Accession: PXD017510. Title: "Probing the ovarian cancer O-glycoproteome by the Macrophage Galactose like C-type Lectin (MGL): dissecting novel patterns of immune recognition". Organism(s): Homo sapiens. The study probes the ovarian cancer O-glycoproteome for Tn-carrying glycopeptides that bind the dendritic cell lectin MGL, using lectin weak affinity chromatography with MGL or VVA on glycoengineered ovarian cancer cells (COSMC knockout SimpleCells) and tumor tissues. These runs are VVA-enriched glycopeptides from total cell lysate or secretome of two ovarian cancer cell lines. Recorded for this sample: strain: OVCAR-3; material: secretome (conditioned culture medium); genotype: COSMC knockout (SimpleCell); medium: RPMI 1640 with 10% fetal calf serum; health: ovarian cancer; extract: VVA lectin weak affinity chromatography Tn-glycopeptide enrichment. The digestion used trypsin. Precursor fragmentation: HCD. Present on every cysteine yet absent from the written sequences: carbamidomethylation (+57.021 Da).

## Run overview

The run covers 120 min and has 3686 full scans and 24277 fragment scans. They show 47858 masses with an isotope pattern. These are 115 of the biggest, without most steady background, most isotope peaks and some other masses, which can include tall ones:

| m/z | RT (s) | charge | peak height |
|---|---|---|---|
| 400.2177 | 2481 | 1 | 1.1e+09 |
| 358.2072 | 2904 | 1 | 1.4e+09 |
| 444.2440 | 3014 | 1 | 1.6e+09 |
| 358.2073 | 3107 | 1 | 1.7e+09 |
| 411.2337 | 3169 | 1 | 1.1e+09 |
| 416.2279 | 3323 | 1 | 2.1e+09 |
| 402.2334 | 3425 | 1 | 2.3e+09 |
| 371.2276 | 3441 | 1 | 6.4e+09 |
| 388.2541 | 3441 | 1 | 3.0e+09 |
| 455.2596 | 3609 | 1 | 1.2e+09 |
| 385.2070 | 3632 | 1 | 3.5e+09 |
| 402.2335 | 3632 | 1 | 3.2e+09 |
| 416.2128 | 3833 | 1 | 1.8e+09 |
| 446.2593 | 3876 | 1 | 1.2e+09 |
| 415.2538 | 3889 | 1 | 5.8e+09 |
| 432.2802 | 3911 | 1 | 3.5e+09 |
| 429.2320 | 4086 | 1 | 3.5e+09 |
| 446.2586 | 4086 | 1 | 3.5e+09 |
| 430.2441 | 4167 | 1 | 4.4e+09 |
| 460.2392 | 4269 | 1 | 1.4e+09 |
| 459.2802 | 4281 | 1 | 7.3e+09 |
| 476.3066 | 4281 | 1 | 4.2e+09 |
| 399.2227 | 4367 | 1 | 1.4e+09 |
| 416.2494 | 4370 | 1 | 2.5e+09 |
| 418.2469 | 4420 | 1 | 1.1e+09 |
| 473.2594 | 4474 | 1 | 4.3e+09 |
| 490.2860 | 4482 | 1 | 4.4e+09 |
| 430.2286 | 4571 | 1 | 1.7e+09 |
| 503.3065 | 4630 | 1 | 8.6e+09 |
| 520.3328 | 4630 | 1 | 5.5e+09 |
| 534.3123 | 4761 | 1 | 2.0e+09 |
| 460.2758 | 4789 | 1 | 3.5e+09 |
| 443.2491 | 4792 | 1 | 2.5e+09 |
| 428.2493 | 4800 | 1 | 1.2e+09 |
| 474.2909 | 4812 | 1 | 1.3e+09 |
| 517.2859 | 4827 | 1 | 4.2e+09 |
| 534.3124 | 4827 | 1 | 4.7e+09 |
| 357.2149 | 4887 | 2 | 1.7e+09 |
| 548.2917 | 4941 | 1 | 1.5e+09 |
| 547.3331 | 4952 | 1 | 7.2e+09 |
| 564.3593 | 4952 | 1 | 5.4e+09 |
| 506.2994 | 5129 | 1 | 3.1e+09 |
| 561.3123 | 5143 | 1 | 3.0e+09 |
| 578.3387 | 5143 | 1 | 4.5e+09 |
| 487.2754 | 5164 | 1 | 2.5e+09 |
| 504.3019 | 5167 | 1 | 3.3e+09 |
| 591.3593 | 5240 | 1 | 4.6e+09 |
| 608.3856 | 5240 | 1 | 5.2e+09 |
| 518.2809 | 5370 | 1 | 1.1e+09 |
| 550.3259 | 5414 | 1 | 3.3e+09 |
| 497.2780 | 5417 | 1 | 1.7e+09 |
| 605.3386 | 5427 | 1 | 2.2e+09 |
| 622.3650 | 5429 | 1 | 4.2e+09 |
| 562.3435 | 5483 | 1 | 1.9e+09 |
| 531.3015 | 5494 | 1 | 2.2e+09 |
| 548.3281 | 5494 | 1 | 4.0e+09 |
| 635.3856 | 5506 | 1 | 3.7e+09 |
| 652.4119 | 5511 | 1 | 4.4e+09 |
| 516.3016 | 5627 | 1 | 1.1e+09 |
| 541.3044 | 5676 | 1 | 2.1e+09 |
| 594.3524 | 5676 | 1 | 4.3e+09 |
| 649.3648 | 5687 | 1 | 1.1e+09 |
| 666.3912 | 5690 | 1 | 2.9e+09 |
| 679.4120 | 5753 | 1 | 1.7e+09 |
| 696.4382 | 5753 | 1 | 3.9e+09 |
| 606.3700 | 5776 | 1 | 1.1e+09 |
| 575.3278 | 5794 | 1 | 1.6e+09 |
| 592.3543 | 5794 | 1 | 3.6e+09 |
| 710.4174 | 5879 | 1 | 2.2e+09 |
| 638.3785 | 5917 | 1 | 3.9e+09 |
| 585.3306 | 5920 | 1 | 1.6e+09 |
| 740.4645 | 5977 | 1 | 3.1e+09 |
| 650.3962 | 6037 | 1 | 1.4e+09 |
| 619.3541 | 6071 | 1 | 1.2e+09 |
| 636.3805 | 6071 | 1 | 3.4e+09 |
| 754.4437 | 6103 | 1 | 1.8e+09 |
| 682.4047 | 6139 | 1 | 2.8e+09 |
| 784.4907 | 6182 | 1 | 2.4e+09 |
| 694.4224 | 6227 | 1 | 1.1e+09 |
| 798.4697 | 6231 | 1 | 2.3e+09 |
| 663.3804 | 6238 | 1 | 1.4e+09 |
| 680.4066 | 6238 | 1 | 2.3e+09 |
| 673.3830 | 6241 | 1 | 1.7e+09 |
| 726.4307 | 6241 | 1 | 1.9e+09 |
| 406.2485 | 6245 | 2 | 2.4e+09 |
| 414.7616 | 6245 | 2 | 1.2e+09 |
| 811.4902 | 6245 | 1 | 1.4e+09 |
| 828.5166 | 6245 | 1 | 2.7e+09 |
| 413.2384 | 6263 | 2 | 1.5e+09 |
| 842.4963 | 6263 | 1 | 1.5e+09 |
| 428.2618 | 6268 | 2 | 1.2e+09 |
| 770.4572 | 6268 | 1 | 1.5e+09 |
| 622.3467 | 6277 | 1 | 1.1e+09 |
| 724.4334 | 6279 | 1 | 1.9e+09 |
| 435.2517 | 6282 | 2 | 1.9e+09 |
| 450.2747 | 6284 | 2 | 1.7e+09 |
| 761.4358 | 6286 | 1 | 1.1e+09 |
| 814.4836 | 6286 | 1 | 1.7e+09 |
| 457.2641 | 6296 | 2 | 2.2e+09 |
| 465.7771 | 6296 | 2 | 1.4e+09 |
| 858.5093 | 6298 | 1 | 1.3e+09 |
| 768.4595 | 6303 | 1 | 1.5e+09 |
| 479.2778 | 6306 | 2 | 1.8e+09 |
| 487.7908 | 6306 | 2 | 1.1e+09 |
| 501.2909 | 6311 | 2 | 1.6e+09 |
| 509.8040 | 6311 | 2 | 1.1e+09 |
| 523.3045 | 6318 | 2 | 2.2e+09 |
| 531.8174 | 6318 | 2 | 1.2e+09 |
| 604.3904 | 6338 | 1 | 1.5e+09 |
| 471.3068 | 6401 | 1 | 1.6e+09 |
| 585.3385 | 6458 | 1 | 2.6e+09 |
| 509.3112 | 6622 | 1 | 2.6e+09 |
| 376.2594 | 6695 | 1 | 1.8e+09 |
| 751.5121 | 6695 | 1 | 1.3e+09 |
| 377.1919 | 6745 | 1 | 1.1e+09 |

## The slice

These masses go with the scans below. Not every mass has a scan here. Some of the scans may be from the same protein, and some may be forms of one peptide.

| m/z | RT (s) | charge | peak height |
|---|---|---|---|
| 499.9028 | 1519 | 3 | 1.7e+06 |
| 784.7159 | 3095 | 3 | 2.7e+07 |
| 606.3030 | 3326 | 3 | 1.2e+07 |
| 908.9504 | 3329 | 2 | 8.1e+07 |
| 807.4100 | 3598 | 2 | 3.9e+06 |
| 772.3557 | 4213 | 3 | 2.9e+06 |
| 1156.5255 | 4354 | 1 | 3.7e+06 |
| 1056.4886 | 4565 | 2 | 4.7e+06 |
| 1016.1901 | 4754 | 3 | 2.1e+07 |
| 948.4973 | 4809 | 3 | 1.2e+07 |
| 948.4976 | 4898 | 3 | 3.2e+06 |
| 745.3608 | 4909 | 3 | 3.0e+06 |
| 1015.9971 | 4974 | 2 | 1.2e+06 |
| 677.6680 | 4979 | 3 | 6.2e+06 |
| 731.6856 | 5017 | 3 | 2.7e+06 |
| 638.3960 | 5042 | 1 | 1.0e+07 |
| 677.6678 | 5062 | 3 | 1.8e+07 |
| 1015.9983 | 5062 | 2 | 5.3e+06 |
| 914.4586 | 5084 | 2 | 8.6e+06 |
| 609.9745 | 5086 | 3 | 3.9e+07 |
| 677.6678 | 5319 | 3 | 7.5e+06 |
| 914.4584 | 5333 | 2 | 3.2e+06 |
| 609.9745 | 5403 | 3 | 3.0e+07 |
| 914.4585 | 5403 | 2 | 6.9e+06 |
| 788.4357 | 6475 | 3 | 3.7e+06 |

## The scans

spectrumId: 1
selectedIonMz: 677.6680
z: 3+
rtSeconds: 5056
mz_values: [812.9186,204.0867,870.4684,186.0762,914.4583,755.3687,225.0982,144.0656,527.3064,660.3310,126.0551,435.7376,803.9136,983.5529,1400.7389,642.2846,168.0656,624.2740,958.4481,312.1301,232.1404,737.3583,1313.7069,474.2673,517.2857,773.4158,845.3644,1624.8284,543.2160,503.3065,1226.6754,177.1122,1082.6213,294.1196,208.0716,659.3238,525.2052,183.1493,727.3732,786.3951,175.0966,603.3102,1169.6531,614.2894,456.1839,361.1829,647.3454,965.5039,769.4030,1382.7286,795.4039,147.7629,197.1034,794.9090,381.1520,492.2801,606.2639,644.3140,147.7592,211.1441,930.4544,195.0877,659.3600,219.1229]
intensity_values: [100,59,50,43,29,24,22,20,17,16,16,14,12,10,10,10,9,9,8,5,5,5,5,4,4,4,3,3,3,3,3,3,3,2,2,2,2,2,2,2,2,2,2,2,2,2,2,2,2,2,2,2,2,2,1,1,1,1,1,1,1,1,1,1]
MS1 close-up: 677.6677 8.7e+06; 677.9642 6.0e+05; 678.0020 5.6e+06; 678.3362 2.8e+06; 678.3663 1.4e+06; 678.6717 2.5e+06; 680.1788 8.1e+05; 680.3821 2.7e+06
First choice: SHSS[HexNAc]GS[HexNAc]VLPLGELEGR
Match confidence: moderate, 75%
Lower-ranked matches: SHS[HexNAc]S[HexNAc]GSVLPLGELEGR (very low, 15%)
Positional isomers that this scan does not fully resolve.
From: Macrophage colony-stimulating factor 1 (CSF1, P09603)
Fragment ions, assuming the first: 197.1034 -> a2, 225.0982 -> b2, 232.1404 -> y2, 294.1196 -> b3-H2O, 312.1301 -> b3, 361.1829 -> y3, 435.7376 -> y8^2, 474.2673 -> y4, 492.2801 -> y9^2, 603.3102 -> y5, 660.3310 -> y6, 773.4158 -> y7, 870.4684 -> y8, 983.5529 -> y9, 1082.6213 -> y10

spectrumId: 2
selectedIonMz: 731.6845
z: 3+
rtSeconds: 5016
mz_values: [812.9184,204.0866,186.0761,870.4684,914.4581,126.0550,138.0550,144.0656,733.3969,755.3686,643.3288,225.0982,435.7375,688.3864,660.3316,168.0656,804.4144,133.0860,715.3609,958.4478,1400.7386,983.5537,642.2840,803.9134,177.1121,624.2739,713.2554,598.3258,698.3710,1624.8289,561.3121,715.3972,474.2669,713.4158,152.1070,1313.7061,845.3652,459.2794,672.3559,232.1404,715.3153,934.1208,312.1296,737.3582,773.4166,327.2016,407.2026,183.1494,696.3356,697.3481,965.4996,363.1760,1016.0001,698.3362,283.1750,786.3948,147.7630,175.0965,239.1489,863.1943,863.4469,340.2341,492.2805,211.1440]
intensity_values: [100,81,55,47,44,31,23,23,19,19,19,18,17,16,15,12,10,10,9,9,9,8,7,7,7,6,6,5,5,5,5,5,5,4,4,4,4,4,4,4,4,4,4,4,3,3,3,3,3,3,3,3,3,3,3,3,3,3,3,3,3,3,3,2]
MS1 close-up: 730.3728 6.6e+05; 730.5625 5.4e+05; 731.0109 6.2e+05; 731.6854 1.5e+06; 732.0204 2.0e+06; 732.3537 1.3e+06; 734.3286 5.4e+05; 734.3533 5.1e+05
First choice: SHSSGSVLPLGELEGR plus O-linked sugar of composition HexNAc2Hex1 (+568.212 Da), site not determined
Match confidence: high, 90%
From: Macrophage colony-stimulating factor 1 (CSF1, P09603)
Fragment ions: 138.0550 -> oxonium HexNAc fragment, 144.0656 -> oxonium HexNAc fragment, 168.0656 -> oxonium HexNAc-2H2O, 183.1494 -> internal LP-CO, 186.0761 -> oxonium HexNAc-H2O, 204.0866 -> oxonium HexNAc, 211.1440 -> internal LP, 225.0982 -> b2, 232.1404 -> y2, 312.1296 -> b3, 435.7375 -> y8^2, 474.2669 -> y4, 492.2805 -> y9^2, 624.2739 -> b7-H2O, 642.2840 -> b7, 660.3316 -> y6, 697.3481 -> b14^2, 737.3582 -> b8-H2O, 755.3686 -> b8, 773.4166 -> y7, 812.9184 -> Y0^2, 870.4684 -> y8, 914.4581 -> Y1^2, 965.4996 -> b10, 983.5537 -> y9, 1313.7061 -> y13, 1400.7386 -> y14, 1624.8289 -> Y0

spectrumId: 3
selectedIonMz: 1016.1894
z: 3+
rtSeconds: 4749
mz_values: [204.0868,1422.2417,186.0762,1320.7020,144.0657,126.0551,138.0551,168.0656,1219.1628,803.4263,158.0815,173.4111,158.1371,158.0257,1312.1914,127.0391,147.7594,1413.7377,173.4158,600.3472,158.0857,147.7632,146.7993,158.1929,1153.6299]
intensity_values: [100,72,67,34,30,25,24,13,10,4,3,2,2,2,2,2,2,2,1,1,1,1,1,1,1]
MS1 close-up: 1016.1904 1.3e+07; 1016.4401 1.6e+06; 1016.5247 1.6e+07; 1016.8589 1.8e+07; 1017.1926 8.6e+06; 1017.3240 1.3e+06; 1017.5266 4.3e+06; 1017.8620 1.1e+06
First choice: no reliable match

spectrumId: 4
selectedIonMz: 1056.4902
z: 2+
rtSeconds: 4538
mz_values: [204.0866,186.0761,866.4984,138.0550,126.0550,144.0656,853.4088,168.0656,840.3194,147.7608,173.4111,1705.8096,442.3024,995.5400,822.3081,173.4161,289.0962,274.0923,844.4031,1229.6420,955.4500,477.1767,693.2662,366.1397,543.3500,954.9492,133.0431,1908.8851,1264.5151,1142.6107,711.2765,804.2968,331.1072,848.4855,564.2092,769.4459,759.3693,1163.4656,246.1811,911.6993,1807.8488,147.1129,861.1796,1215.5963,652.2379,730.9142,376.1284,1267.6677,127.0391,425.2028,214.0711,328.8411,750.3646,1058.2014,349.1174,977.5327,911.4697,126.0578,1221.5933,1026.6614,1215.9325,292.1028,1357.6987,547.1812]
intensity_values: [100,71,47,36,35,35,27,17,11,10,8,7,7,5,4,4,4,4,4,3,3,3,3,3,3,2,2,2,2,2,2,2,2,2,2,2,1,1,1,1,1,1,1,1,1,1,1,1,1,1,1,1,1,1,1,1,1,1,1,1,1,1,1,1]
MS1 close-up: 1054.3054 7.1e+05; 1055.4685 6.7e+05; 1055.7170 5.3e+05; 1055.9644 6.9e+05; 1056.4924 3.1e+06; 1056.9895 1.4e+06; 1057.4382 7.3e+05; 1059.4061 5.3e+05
First choice: S[HexNAc]T[HexNAc]CQSFEPPETPVVK
Match confidence: high, 90%
From: Macrophage colony-stimulating factor 1 (CSF1, P09603)
Fragment ions: 133.0431 -> imm C(cam), 147.1129 -> y1, 246.1811 -> y2, 442.3024 -> y4, 543.3500 -> y5, 750.3646 -> y13-H2O^2, 759.3693 -> y13^2, 769.4459 -> y7, 848.4855 -> y8-H2O, 866.4984 -> y8, 977.5327 -> y9-H2O, 995.5400 -> y9, 1142.6107 -> y10, 1229.6420 -> y11, 1357.6987 -> y12

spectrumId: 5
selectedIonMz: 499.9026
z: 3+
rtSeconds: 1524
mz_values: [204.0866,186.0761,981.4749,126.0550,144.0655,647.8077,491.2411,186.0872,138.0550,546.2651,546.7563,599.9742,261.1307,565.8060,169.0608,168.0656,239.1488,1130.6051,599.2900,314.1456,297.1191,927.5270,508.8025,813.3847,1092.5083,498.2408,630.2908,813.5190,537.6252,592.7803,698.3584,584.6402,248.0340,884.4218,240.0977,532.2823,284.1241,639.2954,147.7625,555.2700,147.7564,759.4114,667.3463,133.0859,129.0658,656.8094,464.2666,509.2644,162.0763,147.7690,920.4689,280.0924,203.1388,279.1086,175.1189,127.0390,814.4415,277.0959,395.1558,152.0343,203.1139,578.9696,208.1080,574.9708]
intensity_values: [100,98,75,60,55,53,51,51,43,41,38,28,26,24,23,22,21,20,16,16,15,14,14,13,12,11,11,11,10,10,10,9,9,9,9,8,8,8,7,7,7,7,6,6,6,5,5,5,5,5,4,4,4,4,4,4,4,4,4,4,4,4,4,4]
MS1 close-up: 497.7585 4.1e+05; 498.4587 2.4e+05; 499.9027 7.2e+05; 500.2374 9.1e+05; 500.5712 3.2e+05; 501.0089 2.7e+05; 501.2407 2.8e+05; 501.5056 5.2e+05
First choice: GQQPADVT[Glycan:O-HexNAc1]GHER
Match confidence: high, 90%
From: a variant or close relative of Macrophage colony-stimulating factor 1 (CSF1, P09603)
Fragment ions: 138.0550 -> oxonium HexNAc fragment, 144.0655 -> oxonium HexNAc fragment, 168.0656 -> oxonium HexNAc-2H2O, 169.0608 -> b2-NH3, 175.1189 -> y1, 186.0761 -> oxonium HexNAc-H2O, 186.0872 -> b2, 204.0866 -> oxonium HexNAc, 284.1241 -> internal PAD, 297.1191 -> b3-NH3, 314.1456 -> b3, 491.2411 -> y9^2, 498.2408 -> y4, 546.2651 -> y10-H2O^2, 546.7563 -> y10-NH3^2, 555.2700 -> y10^2, 599.2900 -> y5, 647.8077 -> Y0^2, 698.3584 -> y6, 813.3847 -> y7, 884.4218 -> y8, 981.4749 -> y9, 1092.5083 -> y10-NH3

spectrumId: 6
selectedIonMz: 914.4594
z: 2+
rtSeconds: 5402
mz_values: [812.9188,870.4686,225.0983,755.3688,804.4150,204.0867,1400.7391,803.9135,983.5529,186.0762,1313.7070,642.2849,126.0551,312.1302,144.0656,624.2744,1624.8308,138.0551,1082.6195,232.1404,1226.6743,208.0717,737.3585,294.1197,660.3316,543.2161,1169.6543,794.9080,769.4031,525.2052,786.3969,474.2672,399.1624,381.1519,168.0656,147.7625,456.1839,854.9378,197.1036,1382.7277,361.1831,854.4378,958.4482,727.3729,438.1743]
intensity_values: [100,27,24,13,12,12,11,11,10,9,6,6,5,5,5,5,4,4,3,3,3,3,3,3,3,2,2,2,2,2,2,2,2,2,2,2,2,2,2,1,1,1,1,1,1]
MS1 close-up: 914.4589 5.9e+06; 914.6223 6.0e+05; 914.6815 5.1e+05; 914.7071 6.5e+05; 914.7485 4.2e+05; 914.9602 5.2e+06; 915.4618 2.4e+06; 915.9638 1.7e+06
First choice: no peptide assigned

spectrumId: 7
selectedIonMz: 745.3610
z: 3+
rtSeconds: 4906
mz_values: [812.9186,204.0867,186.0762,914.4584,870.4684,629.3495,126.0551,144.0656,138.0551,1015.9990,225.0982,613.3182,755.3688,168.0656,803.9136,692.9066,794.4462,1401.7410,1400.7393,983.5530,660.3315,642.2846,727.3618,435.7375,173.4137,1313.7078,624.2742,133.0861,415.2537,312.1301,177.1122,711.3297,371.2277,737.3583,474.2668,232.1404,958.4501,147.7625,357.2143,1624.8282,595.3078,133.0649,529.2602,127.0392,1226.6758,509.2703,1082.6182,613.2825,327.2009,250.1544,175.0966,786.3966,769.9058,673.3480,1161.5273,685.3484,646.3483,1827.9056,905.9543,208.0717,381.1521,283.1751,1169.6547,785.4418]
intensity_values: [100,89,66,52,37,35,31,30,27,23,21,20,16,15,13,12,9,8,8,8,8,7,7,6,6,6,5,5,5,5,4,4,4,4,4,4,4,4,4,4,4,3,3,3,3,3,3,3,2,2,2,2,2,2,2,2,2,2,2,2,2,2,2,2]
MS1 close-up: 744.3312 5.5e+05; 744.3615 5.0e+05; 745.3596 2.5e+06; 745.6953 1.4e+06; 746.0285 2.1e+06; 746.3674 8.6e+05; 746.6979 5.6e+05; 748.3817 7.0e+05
First choice: SHSSGSVLPLGELEGR with O-linked sugar of composition HexNAc3 (+609.238 Da) (unlocalised)
Match confidence: high, 90%
From: Macrophage colony-stimulating factor 1 (CSF1, P09603)
Fragment ions: 138.0551 -> oxonium HexNAc fragment, 144.0656 -> oxonium HexNAc fragment, 168.0656 -> oxonium HexNAc-2H2O, 186.0762 -> oxonium HexNAc-H2O, 204.0867 -> oxonium HexNAc, 225.0982 -> b2, 232.1404 -> y2, 312.1301 -> b3, 357.2143 -> internal GSVL, 381.1521 -> b4-H2O, 435.7375 -> y8^2, 474.2668 -> y4, 624.2742 -> b7-H2O, 642.2846 -> b7, 660.3315 -> y6, 737.3583 -> b8-H2O, 755.3688 -> b8, 812.9186 -> Y0^2, 870.4684 -> y8, 914.4584 -> Y1^2, 983.5530 -> y9, 1082.6182 -> y10, 1169.6547 -> y11, 1226.6758 -> y12, 1313.7078 -> y13, 1400.7393 -> y14, 1401.7410 -> y14 isotope, 1624.8282 -> Y0, 1827.9056 -> Y1

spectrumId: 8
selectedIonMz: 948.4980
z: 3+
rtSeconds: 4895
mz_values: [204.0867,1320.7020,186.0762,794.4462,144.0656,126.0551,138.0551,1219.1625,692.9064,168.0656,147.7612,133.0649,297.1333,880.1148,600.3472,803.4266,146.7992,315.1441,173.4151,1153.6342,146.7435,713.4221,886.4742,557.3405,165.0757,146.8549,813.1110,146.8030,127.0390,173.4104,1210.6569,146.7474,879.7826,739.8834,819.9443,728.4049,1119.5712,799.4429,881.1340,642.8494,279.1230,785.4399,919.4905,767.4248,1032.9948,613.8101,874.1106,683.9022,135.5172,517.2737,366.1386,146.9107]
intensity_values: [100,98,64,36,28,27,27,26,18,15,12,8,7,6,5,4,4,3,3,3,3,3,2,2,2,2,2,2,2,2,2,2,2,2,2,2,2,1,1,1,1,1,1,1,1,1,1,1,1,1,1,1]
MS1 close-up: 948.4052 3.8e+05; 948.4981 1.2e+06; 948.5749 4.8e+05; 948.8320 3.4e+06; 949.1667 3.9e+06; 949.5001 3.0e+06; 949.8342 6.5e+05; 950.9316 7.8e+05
First choice: ISSLRPQGLSNPS[HexNAc]T[HexNAc]LSAQPQLSR
Match confidence: very low, 20%
Lower-ranked matches: ISSLRPQGLS[HexNAc]N[HexNAc]PSTLSAQPQLSR (very low, 5%)
Positional isomers that this scan does not fully resolve.
From: Macrophage colony-stimulating factor 1 (CSF1, P09603), if the peptide is right
Fragment ions, assuming the first: 557.3405 -> b5, 600.3472 -> y5, 728.4049 -> y6, 799.4429 -> y7, 886.4742 -> y8, 1153.6342 -> b11

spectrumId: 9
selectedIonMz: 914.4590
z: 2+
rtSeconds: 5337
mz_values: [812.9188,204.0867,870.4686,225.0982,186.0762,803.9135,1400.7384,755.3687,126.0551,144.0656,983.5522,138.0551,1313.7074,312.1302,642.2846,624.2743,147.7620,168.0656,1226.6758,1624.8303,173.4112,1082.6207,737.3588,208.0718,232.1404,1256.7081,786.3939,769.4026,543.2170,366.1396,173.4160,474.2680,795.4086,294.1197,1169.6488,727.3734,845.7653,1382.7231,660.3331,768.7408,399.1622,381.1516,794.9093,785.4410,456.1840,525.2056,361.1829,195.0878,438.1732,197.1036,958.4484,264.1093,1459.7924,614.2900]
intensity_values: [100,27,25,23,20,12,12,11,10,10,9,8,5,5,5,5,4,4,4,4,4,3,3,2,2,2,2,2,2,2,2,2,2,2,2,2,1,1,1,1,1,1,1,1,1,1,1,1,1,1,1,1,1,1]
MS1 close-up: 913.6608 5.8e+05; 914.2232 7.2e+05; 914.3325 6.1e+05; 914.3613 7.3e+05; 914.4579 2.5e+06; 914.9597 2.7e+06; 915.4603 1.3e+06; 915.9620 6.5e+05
First choice: none found

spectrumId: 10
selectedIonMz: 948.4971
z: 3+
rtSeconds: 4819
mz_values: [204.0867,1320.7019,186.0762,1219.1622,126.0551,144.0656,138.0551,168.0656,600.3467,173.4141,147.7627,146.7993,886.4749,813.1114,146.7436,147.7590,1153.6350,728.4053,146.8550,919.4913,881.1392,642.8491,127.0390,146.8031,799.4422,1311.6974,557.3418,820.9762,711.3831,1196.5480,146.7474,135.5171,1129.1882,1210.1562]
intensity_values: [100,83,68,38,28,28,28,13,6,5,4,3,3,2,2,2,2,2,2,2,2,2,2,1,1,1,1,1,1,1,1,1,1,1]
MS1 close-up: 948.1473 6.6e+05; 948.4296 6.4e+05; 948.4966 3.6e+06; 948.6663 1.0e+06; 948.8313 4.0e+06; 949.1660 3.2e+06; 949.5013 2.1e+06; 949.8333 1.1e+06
First choice: none found

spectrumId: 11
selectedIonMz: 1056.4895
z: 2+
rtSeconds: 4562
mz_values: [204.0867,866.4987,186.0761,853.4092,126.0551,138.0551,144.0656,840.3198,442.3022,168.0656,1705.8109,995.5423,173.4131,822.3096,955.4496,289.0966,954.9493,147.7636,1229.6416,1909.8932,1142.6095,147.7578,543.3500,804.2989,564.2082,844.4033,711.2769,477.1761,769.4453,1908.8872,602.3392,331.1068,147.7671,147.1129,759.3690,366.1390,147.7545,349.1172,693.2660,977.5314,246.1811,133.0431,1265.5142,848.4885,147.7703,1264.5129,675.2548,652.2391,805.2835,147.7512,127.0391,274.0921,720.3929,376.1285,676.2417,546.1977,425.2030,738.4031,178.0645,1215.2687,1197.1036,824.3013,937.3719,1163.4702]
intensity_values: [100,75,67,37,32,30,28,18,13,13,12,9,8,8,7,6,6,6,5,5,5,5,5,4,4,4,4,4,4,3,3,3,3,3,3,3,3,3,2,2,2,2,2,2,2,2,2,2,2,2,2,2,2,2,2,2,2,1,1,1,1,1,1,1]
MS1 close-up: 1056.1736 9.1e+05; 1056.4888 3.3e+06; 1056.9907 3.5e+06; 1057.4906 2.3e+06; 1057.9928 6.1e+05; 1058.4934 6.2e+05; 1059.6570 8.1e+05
The same precursor as scan 4 and at about the same time. The peaks in common include that scan's y4, y5, y7, y8, y9, y10, y11 and y13^2.
First choice: S[HexNAc]T[HexNAc]CQSFEPPETPVVK
Match confidence: high, 90%
From: Macrophage colony-stimulating factor 1 (CSF1, P09603)
Fragment ions: 133.0431 -> imm C(cam), 147.1129 -> y1, 246.1811 -> y2, 376.1285 -> internal CQS, 425.2030 -> internal PPET, 442.3022 -> y4, 543.3500 -> y5, 759.3690 -> y13^2, 769.4453 -> y7, 848.4885 -> y8-H2O, 866.4987 -> y8, 977.5314 -> y9-H2O, 995.5423 -> y9, 1142.6095 -> y10, 1229.6416 -> y11

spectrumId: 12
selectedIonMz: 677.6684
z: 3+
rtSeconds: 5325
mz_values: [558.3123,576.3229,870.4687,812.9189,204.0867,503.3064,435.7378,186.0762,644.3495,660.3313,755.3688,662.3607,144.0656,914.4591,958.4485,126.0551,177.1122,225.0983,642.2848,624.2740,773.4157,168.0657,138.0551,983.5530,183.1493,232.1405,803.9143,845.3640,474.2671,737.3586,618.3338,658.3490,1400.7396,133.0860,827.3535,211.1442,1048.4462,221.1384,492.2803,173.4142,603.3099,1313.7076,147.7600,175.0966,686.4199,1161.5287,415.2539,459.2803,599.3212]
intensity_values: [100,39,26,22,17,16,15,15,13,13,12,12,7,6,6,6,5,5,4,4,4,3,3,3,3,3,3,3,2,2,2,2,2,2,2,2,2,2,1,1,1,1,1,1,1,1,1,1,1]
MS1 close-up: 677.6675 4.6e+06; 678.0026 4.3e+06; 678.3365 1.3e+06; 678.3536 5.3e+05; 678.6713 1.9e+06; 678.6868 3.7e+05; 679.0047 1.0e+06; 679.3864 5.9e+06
First choice: SHS[HexNAc]SGS[HexNAc]VLPLGELEGR
Match confidence: very low, 30%
Lower-ranked matches: SHSS[HexNAc]GS[HexNAc]VLPLGELEGR (very low, 25%); SHS[HexNAc]S[HexNAc]GSVLPLGELEGR (very low, 25%)
Positional isomers that this scan does not fully resolve.
From: Macrophage colony-stimulating factor 1 (CSF1, P09603)
Fragment ions, assuming the first: 225.0983 -> b2, 232.1405 -> y2, 435.7378 -> y8^2, 474.2671 -> y4, 492.2803 -> y9^2, 603.3099 -> y5, 660.3313 -> y6, 773.4157 -> y7, 870.4687 -> y8, 983.5530 -> y9, 1048.4462 -> b7, 1161.5287 -> b8

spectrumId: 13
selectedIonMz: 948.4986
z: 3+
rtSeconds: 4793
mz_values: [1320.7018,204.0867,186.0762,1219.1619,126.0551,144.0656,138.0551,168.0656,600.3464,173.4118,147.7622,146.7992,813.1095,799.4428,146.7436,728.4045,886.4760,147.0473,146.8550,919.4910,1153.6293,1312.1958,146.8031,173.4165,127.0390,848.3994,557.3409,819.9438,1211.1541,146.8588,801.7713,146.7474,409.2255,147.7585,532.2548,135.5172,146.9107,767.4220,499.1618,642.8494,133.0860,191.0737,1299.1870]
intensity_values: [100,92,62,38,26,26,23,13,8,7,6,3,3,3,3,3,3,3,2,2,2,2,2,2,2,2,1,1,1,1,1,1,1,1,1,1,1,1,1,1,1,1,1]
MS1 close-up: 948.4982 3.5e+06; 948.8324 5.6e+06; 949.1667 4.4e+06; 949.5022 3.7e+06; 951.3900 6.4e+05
First choice: unidentified

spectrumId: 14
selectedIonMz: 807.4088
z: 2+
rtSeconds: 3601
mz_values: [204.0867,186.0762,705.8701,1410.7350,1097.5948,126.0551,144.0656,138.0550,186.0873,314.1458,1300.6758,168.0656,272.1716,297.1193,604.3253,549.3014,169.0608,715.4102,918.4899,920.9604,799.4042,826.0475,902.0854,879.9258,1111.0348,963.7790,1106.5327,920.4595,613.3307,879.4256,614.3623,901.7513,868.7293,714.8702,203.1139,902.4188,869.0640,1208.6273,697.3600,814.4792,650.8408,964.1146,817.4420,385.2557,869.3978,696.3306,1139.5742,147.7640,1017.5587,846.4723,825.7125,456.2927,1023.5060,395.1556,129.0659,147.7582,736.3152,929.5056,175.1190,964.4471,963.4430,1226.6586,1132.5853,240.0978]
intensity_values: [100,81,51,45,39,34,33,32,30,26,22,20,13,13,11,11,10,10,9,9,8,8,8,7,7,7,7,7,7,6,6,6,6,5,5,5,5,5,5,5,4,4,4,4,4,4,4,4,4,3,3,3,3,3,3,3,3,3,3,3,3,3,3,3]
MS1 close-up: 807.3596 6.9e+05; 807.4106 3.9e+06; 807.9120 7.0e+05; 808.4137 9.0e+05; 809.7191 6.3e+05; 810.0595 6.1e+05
First choice: GQQPADVTGTALPR, carrying O-linked sugar of composition HexNAc1 (+203.079 Da) at an undetermined site
Match confidence: high, 90%
From: Macrophage colony-stimulating factor 1 (CSF1, P09603)
Fragment ions: 138.0550 -> oxonium HexNAc fragment, 144.0656 -> oxonium HexNAc fragment, 168.0656 -> oxonium HexNAc-2H2O, 169.0608 -> b2-NH3, 175.1190 -> y1, 186.0762 -> oxonium HexNAc-H2O, 186.0873 -> b2, 204.0867 -> oxonium HexNAc, 272.1716 -> y2, 297.1193 -> b3-NH3, 314.1458 -> b3, 385.2557 -> y3, 456.2927 -> y4, 549.3014 -> y11^2, 604.3253 -> y12-H2O^2, 613.3307 -> y12^2, 614.3623 -> y6, 696.3306 -> b7, 705.8701 -> Y0^2, 715.4102 -> y7, 814.4792 -> y8, 929.5056 -> y9, 1097.5948 -> y11, 1139.5742 -> b12, 1208.6273 -> y12-NH3, 1410.7350 -> Y0

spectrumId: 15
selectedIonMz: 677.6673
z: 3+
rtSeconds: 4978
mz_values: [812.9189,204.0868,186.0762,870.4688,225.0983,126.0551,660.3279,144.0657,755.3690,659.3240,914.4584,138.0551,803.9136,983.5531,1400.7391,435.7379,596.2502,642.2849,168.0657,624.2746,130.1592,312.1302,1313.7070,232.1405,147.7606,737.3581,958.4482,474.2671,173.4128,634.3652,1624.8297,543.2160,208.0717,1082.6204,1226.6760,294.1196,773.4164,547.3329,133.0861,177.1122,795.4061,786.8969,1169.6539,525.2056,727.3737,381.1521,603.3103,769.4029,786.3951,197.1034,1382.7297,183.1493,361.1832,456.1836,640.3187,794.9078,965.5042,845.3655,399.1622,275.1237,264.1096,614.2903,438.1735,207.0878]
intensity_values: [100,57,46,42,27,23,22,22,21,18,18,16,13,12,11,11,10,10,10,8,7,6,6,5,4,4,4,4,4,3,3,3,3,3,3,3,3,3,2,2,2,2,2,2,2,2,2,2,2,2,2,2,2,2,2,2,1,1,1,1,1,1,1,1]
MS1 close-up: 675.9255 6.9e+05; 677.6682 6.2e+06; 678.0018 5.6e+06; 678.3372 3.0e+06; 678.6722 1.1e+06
First choice: SHSSGSVLPLGELEGR, carrying O-linked sugar of composition HexNAc2 (+406.159 Da) at an undetermined site
Match confidence: high, 90%
From: Macrophage colony-stimulating factor 1 (CSF1, P09603)
Fragment ions: 138.0551 -> oxonium HexNAc fragment, 144.0657 -> oxonium HexNAc fragment, 168.0657 -> oxonium HexNAc-2H2O, 186.0762 -> oxonium HexNAc-H2O, 197.1034 -> a2, 204.0868 -> oxonium HexNAc, 207.0878 -> b2-H2O, 225.0983 -> b2, 232.1405 -> y2, 294.1196 -> b3-H2O, 312.1302 -> b3, 361.1832 -> y3, 381.1521 -> b4-H2O, 399.1622 -> b4, 435.7379 -> y8^2, 438.1735 -> b5-H2O, 456.1836 -> b5, 474.2671 -> y4, 525.2056 -> b6-H2O, 543.2160 -> b6, 603.3103 -> y5, 614.2903 -> a7, 624.2746 -> b7-H2O, 642.2849 -> b7, 660.3279 -> y6, 727.3737 -> a8, 737.3581 -> b8-H2O, 755.3690 -> b8, 769.4029 -> y15^2, 773.4164 -> y7, 812.9189 -> Y0^2, 870.4688 -> y8, 914.4584 -> Y1^2, 965.5042 -> b10, 983.5531 -> y9, 1082.6204 -> y10, 1169.6539 -> y11, 1226.6760 -> y12, 1313.7070 -> y13, 1382.7297 -> y14-H2O, 1400.7391 -> y14, 1624.8297 -> Y0

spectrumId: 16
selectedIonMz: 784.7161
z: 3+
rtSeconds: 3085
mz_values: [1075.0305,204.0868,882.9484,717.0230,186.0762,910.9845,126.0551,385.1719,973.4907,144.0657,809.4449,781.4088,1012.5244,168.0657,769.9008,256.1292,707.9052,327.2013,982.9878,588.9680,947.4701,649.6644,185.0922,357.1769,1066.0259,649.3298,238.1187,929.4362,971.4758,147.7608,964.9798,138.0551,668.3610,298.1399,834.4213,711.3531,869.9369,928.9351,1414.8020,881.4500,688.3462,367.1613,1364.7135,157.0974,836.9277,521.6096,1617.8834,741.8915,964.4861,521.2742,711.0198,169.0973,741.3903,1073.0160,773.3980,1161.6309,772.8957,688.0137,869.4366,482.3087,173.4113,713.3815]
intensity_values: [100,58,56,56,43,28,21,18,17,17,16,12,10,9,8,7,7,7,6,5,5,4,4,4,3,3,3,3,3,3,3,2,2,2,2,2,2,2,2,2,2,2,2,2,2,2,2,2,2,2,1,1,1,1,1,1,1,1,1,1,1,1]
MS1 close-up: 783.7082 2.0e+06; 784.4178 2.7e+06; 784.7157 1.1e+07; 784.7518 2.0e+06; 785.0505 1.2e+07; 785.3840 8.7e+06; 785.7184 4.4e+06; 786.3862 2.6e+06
First choice: S[HexNAc]PAEPEGGPAS[HexNAc]EGAARPLPR
Match confidence: very low, 30%
From: Macrophage colony-stimulating factor 1 (CSF1, P09603), if the peptide is right
Fragment ions: 482.3087 -> y4, 688.0137 -> y19^3, 688.3462 -> y19^3 isotope, 741.3903 -> y13^2, 741.8915 -> y13^2 isotope, 769.9008 -> y14^2, 834.4213 -> y15^2, 882.9484 -> y16^2, 947.4701 -> y17^2, 982.9878 -> y18^2

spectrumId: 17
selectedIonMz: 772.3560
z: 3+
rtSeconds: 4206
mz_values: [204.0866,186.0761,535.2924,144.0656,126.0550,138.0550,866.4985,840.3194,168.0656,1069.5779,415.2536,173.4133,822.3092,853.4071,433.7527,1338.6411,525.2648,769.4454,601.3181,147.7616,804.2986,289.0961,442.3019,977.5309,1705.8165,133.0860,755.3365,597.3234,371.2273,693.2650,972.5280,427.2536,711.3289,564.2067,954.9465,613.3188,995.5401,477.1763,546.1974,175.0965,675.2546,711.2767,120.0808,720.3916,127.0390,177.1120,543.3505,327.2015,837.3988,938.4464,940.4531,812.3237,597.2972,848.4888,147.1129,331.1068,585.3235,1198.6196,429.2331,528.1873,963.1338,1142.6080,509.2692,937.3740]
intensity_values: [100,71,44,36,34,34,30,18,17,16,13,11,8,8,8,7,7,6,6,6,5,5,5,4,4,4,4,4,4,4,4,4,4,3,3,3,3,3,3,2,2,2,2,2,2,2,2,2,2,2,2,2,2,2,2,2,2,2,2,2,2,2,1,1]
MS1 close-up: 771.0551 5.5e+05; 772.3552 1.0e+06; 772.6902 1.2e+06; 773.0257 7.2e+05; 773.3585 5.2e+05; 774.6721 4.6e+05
First choice: STCQSFEPPETPVVK, carrying O-linked sugar of composition HexNAc3 (+609.238 Da) at an undetermined site
Match confidence: high, 90%
From: Macrophage colony-stimulating factor 1 (CSF1, P09603)
Fragment ions: 120.0808 -> imm F, 138.0550 -> oxonium HexNAc fragment, 144.0656 -> oxonium HexNAc fragment, 147.1129 -> y1, 168.0656 -> oxonium HexNAc-2H2O, 186.0761 -> oxonium HexNAc-H2O, 204.0866 -> oxonium HexNAc, 289.0961 -> internal CQ, 331.1068 -> b3-H2O, 433.7527 -> y8^2, 442.3019 -> y4, 477.1763 -> b4, 528.1873 -> oxonium Hex2HexNAc, 543.3505 -> y5, 546.1974 -> b5-H2O, 564.2067 -> b5, 693.2650 -> b6-H2O, 711.2767 -> b6, 769.4454 -> y7, 812.3237 -> a7, 822.3092 -> b7-H2O, 840.3194 -> b7, 848.4888 -> y8-H2O, 853.4071 -> Y0^2, 866.4985 -> y8, 937.3740 -> b8, 954.9465 -> Y1^2, 977.5309 -> y9-H2O, 995.5401 -> y9, 1142.6080 -> y10, 1705.8165 -> Y0

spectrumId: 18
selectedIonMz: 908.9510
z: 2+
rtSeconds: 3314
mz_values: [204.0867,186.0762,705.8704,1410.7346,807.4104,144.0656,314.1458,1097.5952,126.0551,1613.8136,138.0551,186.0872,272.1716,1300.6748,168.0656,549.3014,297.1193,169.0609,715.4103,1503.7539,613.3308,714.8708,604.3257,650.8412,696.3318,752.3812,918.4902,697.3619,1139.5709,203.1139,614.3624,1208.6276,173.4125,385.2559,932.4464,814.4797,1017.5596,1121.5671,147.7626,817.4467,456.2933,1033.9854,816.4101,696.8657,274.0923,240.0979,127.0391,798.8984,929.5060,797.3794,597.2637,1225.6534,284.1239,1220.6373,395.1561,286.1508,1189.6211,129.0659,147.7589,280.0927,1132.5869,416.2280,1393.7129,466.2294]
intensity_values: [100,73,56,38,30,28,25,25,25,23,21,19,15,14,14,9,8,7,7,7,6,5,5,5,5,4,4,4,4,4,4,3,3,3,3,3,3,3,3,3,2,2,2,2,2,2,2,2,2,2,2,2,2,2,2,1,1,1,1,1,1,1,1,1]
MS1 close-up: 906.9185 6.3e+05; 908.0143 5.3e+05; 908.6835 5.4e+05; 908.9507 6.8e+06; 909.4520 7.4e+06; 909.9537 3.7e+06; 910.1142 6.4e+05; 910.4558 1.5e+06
First choice: GQQPADVTGTALPR, carrying O-linked sugar of composition HexNAc2 (+406.159 Da) at an undetermined site
Match confidence: high, 90%
From: Macrophage colony-stimulating factor 1 (CSF1, P09603)
Fragment ions: 138.0551 -> oxonium HexNAc fragment, 144.0656 -> oxonium HexNAc fragment, 168.0656 -> oxonium HexNAc-2H2O, 169.0609 -> b2-NH3, 186.0762 -> oxonium HexNAc-H2O, 186.0872 -> b2, 204.0867 -> oxonium HexNAc, 272.1716 -> y2, 284.1239 -> internal PAD, 286.1508 -> a3, 297.1193 -> b3-NH3, 314.1458 -> b3, 385.2559 -> y3, 456.2933 -> y4, 549.3014 -> y11^2, 597.2637 -> b6, 604.3257 -> y12-H2O^2, 613.3308 -> y12^2, 614.3624 -> y6, 696.3318 -> b7, 705.8704 -> Y0^2, 715.4103 -> y7, 797.3794 -> b8, 807.4104 -> Y1^2, 814.4797 -> y8, 929.5060 -> y9, 1097.5952 -> y11, 1121.5671 -> b12-H2O, 1139.5709 -> b12, 1208.6276 -> y12-NH3, 1225.6534 -> y12, 1410.7346 -> Y0, 1613.8136 -> Y1

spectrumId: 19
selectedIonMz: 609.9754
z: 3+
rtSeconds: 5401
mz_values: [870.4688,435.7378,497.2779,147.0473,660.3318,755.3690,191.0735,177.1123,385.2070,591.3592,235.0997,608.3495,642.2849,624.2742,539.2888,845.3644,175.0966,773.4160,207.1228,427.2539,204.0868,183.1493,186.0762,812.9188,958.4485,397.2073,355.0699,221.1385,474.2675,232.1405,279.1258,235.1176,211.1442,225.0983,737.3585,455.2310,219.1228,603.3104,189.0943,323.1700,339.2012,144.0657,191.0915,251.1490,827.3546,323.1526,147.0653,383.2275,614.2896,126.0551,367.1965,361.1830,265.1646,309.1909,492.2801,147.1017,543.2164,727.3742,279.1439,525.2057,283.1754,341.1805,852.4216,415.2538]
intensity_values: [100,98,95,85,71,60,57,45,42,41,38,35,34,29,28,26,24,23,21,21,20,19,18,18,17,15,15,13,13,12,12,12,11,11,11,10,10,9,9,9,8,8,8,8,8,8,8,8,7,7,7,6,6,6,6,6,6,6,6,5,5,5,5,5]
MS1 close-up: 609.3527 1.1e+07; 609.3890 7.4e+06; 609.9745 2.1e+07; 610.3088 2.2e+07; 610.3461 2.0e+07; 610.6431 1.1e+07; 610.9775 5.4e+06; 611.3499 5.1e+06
First choice: SHSSGS[HexNAc]VLPLGELEGR
Match confidence: very low, 15%
Lower-ranked matches: SHS[HexNAc]SGSVLPLGELEGR (very low, 15%); SHSS[HexNAc]GSVLPLGELEGR (very low, 15%)
Positional isomers that this scan does not fully resolve.
From: Macrophage colony-stimulating factor 1 (CSF1, P09603), if the peptide is right
Fragment ions, assuming the first: 225.0983 -> b2, 232.1405 -> y2, 361.1830 -> y3, 397.2073 -> internal PLGE, 435.7378 -> y8^2, 474.2675 -> y4, 492.2801 -> y9^2, 603.3104 -> y5, 660.3318 -> y6, 773.4160 -> y7, 827.3546 -> b7-H2O, 845.3644 -> b7, 870.4688 -> y8, 958.4485 -> b8

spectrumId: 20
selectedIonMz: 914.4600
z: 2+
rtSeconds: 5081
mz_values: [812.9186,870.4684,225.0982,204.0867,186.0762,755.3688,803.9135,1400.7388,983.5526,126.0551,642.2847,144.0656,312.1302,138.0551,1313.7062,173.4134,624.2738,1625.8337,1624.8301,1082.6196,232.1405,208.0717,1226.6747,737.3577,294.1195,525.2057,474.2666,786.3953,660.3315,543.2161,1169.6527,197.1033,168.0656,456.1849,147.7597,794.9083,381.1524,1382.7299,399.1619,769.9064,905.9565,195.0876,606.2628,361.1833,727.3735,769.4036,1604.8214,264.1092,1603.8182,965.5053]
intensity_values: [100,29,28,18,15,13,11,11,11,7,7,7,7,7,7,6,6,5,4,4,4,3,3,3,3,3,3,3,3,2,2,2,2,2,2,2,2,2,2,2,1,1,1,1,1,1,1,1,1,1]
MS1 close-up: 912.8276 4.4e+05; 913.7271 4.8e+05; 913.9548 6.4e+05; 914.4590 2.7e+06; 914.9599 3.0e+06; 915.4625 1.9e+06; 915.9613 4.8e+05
First choice: SHSSGSVLPLGELEGR plus O-linked sugar of composition HexNAc1 (+203.079 Da), site not determined
Match confidence: high, 90%
From: Macrophage colony-stimulating factor 1 (CSF1, P09603)
Fragment ions: 138.0551 -> oxonium HexNAc fragment, 144.0656 -> oxonium HexNAc fragment, 168.0656 -> oxonium HexNAc-2H2O, 186.0762 -> oxonium HexNAc-H2O, 197.1033 -> a2, 204.0867 -> oxonium HexNAc, 225.0982 -> b2, 232.1405 -> y2, 294.1195 -> b3-H2O, 312.1302 -> b3, 361.1833 -> y3, 381.1524 -> b4-H2O, 399.1619 -> b4, 456.1849 -> b5, 474.2666 -> y4, 525.2057 -> b6-H2O, 543.2161 -> b6, 624.2738 -> b7-H2O, 642.2847 -> b7, 660.3315 -> y6, 727.3735 -> a8, 737.3577 -> b8-H2O, 755.3688 -> b8, 769.4036 -> y15^2, 769.9064 -> y15^2 isotope, 812.9186 -> Y0^2, 870.4684 -> y8, 965.5053 -> b10, 983.5526 -> y9, 1082.6196 -> y10, 1169.6527 -> y11, 1226.6747 -> y12, 1313.7062 -> y13, 1382.7299 -> y14-H2O, 1400.7388 -> y14, 1624.8301 -> Y0, 1625.8337 -> Y0 isotope

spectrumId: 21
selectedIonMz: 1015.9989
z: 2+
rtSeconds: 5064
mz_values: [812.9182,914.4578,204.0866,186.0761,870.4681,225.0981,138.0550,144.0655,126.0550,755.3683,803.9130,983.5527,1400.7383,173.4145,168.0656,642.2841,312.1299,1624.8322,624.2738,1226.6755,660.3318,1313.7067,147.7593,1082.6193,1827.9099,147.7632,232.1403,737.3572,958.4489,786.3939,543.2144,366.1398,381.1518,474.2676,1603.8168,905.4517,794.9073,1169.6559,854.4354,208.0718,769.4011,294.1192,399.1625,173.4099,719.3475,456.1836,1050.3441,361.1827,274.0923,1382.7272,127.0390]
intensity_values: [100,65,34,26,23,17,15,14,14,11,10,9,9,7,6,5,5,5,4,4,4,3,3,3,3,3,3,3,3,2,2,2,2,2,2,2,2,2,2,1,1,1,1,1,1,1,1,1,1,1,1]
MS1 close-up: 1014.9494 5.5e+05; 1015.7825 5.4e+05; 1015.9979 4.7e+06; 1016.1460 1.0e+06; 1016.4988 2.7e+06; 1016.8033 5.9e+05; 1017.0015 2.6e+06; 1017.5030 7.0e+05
First choice: SHSS[HexNAc]GS[HexNAc]VLPLGELEGR
Match confidence: very low, 20%
Lower-ranked matches: SHS[HexNAc]S[HexNAc]GSVLPLGELEGR (very low, 10%); S[HexNAc]HS[HexNAc]SGSVLPLGELEGR (very low, 5%)
Positional isomers that this scan does not fully resolve.
From: Macrophage colony-stimulating factor 1 (CSF1, P09603), if the peptide is right
Fragment ions, assuming the first: 225.0981 -> b2, 232.1403 -> y2, 294.1192 -> b3-H2O, 312.1299 -> b3, 361.1827 -> y3, 474.2676 -> y4, 660.3318 -> y6, 870.4681 -> y8, 983.5527 -> y9, 1082.6193 -> y10

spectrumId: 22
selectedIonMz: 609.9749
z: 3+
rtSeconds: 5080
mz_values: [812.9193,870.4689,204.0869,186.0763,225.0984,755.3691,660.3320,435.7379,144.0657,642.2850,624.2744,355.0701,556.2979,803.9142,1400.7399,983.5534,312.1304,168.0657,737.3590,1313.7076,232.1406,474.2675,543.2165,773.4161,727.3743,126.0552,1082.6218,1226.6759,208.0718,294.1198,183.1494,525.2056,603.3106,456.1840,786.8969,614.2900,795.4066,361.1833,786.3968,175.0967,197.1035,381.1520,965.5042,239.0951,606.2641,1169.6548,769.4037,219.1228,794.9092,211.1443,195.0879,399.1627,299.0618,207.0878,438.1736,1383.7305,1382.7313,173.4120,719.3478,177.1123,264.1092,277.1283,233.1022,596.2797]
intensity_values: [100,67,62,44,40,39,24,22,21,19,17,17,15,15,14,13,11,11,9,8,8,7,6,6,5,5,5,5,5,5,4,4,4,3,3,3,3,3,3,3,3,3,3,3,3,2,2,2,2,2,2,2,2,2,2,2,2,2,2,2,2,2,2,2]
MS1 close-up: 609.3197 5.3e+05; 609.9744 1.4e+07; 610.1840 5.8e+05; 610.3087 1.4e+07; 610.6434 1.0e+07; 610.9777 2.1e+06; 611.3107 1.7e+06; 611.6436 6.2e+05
First choice: none found

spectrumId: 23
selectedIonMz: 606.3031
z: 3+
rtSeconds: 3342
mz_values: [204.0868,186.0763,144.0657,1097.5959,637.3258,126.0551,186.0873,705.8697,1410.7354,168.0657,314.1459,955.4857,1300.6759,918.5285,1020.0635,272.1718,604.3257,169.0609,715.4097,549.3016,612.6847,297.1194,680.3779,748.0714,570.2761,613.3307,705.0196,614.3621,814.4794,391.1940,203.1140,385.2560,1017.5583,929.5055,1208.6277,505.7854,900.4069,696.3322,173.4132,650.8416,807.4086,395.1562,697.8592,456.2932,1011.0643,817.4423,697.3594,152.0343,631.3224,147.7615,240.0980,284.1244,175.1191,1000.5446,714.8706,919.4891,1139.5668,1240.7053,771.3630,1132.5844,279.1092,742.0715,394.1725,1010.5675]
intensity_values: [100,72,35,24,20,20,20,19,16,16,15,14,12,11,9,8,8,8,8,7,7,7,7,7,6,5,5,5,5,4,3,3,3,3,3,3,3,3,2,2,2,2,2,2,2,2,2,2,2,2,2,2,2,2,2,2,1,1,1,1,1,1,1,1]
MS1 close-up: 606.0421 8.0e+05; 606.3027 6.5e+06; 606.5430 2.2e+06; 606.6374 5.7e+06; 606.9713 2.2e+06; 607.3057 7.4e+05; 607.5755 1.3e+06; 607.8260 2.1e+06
First choice: no confident match

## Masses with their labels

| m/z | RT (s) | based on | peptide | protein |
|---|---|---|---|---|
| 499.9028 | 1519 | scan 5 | GQQPADVT[Glycan:O-HexNAc1]GHER | a variant or close relative of CSF1 |
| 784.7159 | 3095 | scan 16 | S[HexNAc]PAEPEGGPAS[HexNAc]EGAARPLPR (only a guess) | CSF1, if the peptide is right |
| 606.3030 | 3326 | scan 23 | not assigned | - |
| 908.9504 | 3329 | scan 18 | GQQPADVTGTALPR, carrying O-linked sugar of composition HexNAc2 (+406.159 Da) at an undetermined site | CSF1 |
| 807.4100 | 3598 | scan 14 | GQQPADVTGTALPR + O-linked sugar of composition HexNAc1 (+203.079 Da) (site open) | CSF1 |
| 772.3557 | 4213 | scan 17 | STCQSFEPPETPVVK with O-linked sugar of composition HexNAc3 (+609.238 Da) (unlocalised) | CSF1 |
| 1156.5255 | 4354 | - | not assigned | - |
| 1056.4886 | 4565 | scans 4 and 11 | S[HexNAc]T[HexNAc]CQSFEPPETPVVK | CSF1 |
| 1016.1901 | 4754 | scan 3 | not assigned | - |
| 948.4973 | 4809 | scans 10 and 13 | not assigned | - |
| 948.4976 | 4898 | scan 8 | ISSLRPQGLSNPS[HexNAc]T[HexNAc]LSAQPQLSR (only a guess) | CSF1, if the peptide is right |
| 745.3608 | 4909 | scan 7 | SHSSGSVLPLGELEGR + O-linked sugar of composition HexNAc3 (+609.238 Da) (site open) | CSF1 |
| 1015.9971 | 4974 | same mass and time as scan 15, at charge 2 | SHSSGSVLPLGELEGR + O-linked sugar of composition HexNAc2 (+406.159 Da) (site open) | CSF1 |
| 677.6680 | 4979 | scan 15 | SHSSGSVLPLGELEGR plus O-linked sugar of composition HexNAc2 (+406.159 Da), site not determined | CSF1 |
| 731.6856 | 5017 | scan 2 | SHSSGSVLPLGELEGR and O-linked sugar of composition HexNAc2Hex1 (+568.212 Da), position not fixed by the fragments | CSF1 |
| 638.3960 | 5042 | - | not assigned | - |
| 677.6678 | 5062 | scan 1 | SHSS[HexNAc]GS[HexNAc]VLPLGELEGR (site uncertain) | CSF1 |
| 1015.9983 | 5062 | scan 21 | SHSS[HexNAc]GS[HexNAc]VLPLGELEGR (only a guess) | CSF1, if the peptide is right |
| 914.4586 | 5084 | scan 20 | SHSSGSVLPLGELEGR with O-linked sugar of composition HexNAc1 (+203.079 Da) (unlocalised) | CSF1 |
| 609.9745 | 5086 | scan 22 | not assigned | - |
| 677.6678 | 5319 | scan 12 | SHS[HexNAc]SGS[HexNAc]VLPLGELEGR (site uncertain) | CSF1 |
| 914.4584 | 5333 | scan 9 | not assigned | - |
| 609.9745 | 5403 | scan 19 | SHSSGS[HexNAc]VLPLGELEGR (only a guess) | CSF1, if the peptide is right |
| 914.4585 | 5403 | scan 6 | not assigned | - |
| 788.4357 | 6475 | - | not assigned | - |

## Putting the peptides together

- Scans 1, 2, 4, 5, 7, 11, 12, 14, 15, 17, 18 and 20: 4 peptides of Macrophage colony-stimulating factor 1 (CSF1, P09603) or of its close relatives. Scans 8, 16, 19 and 21 may belong here too.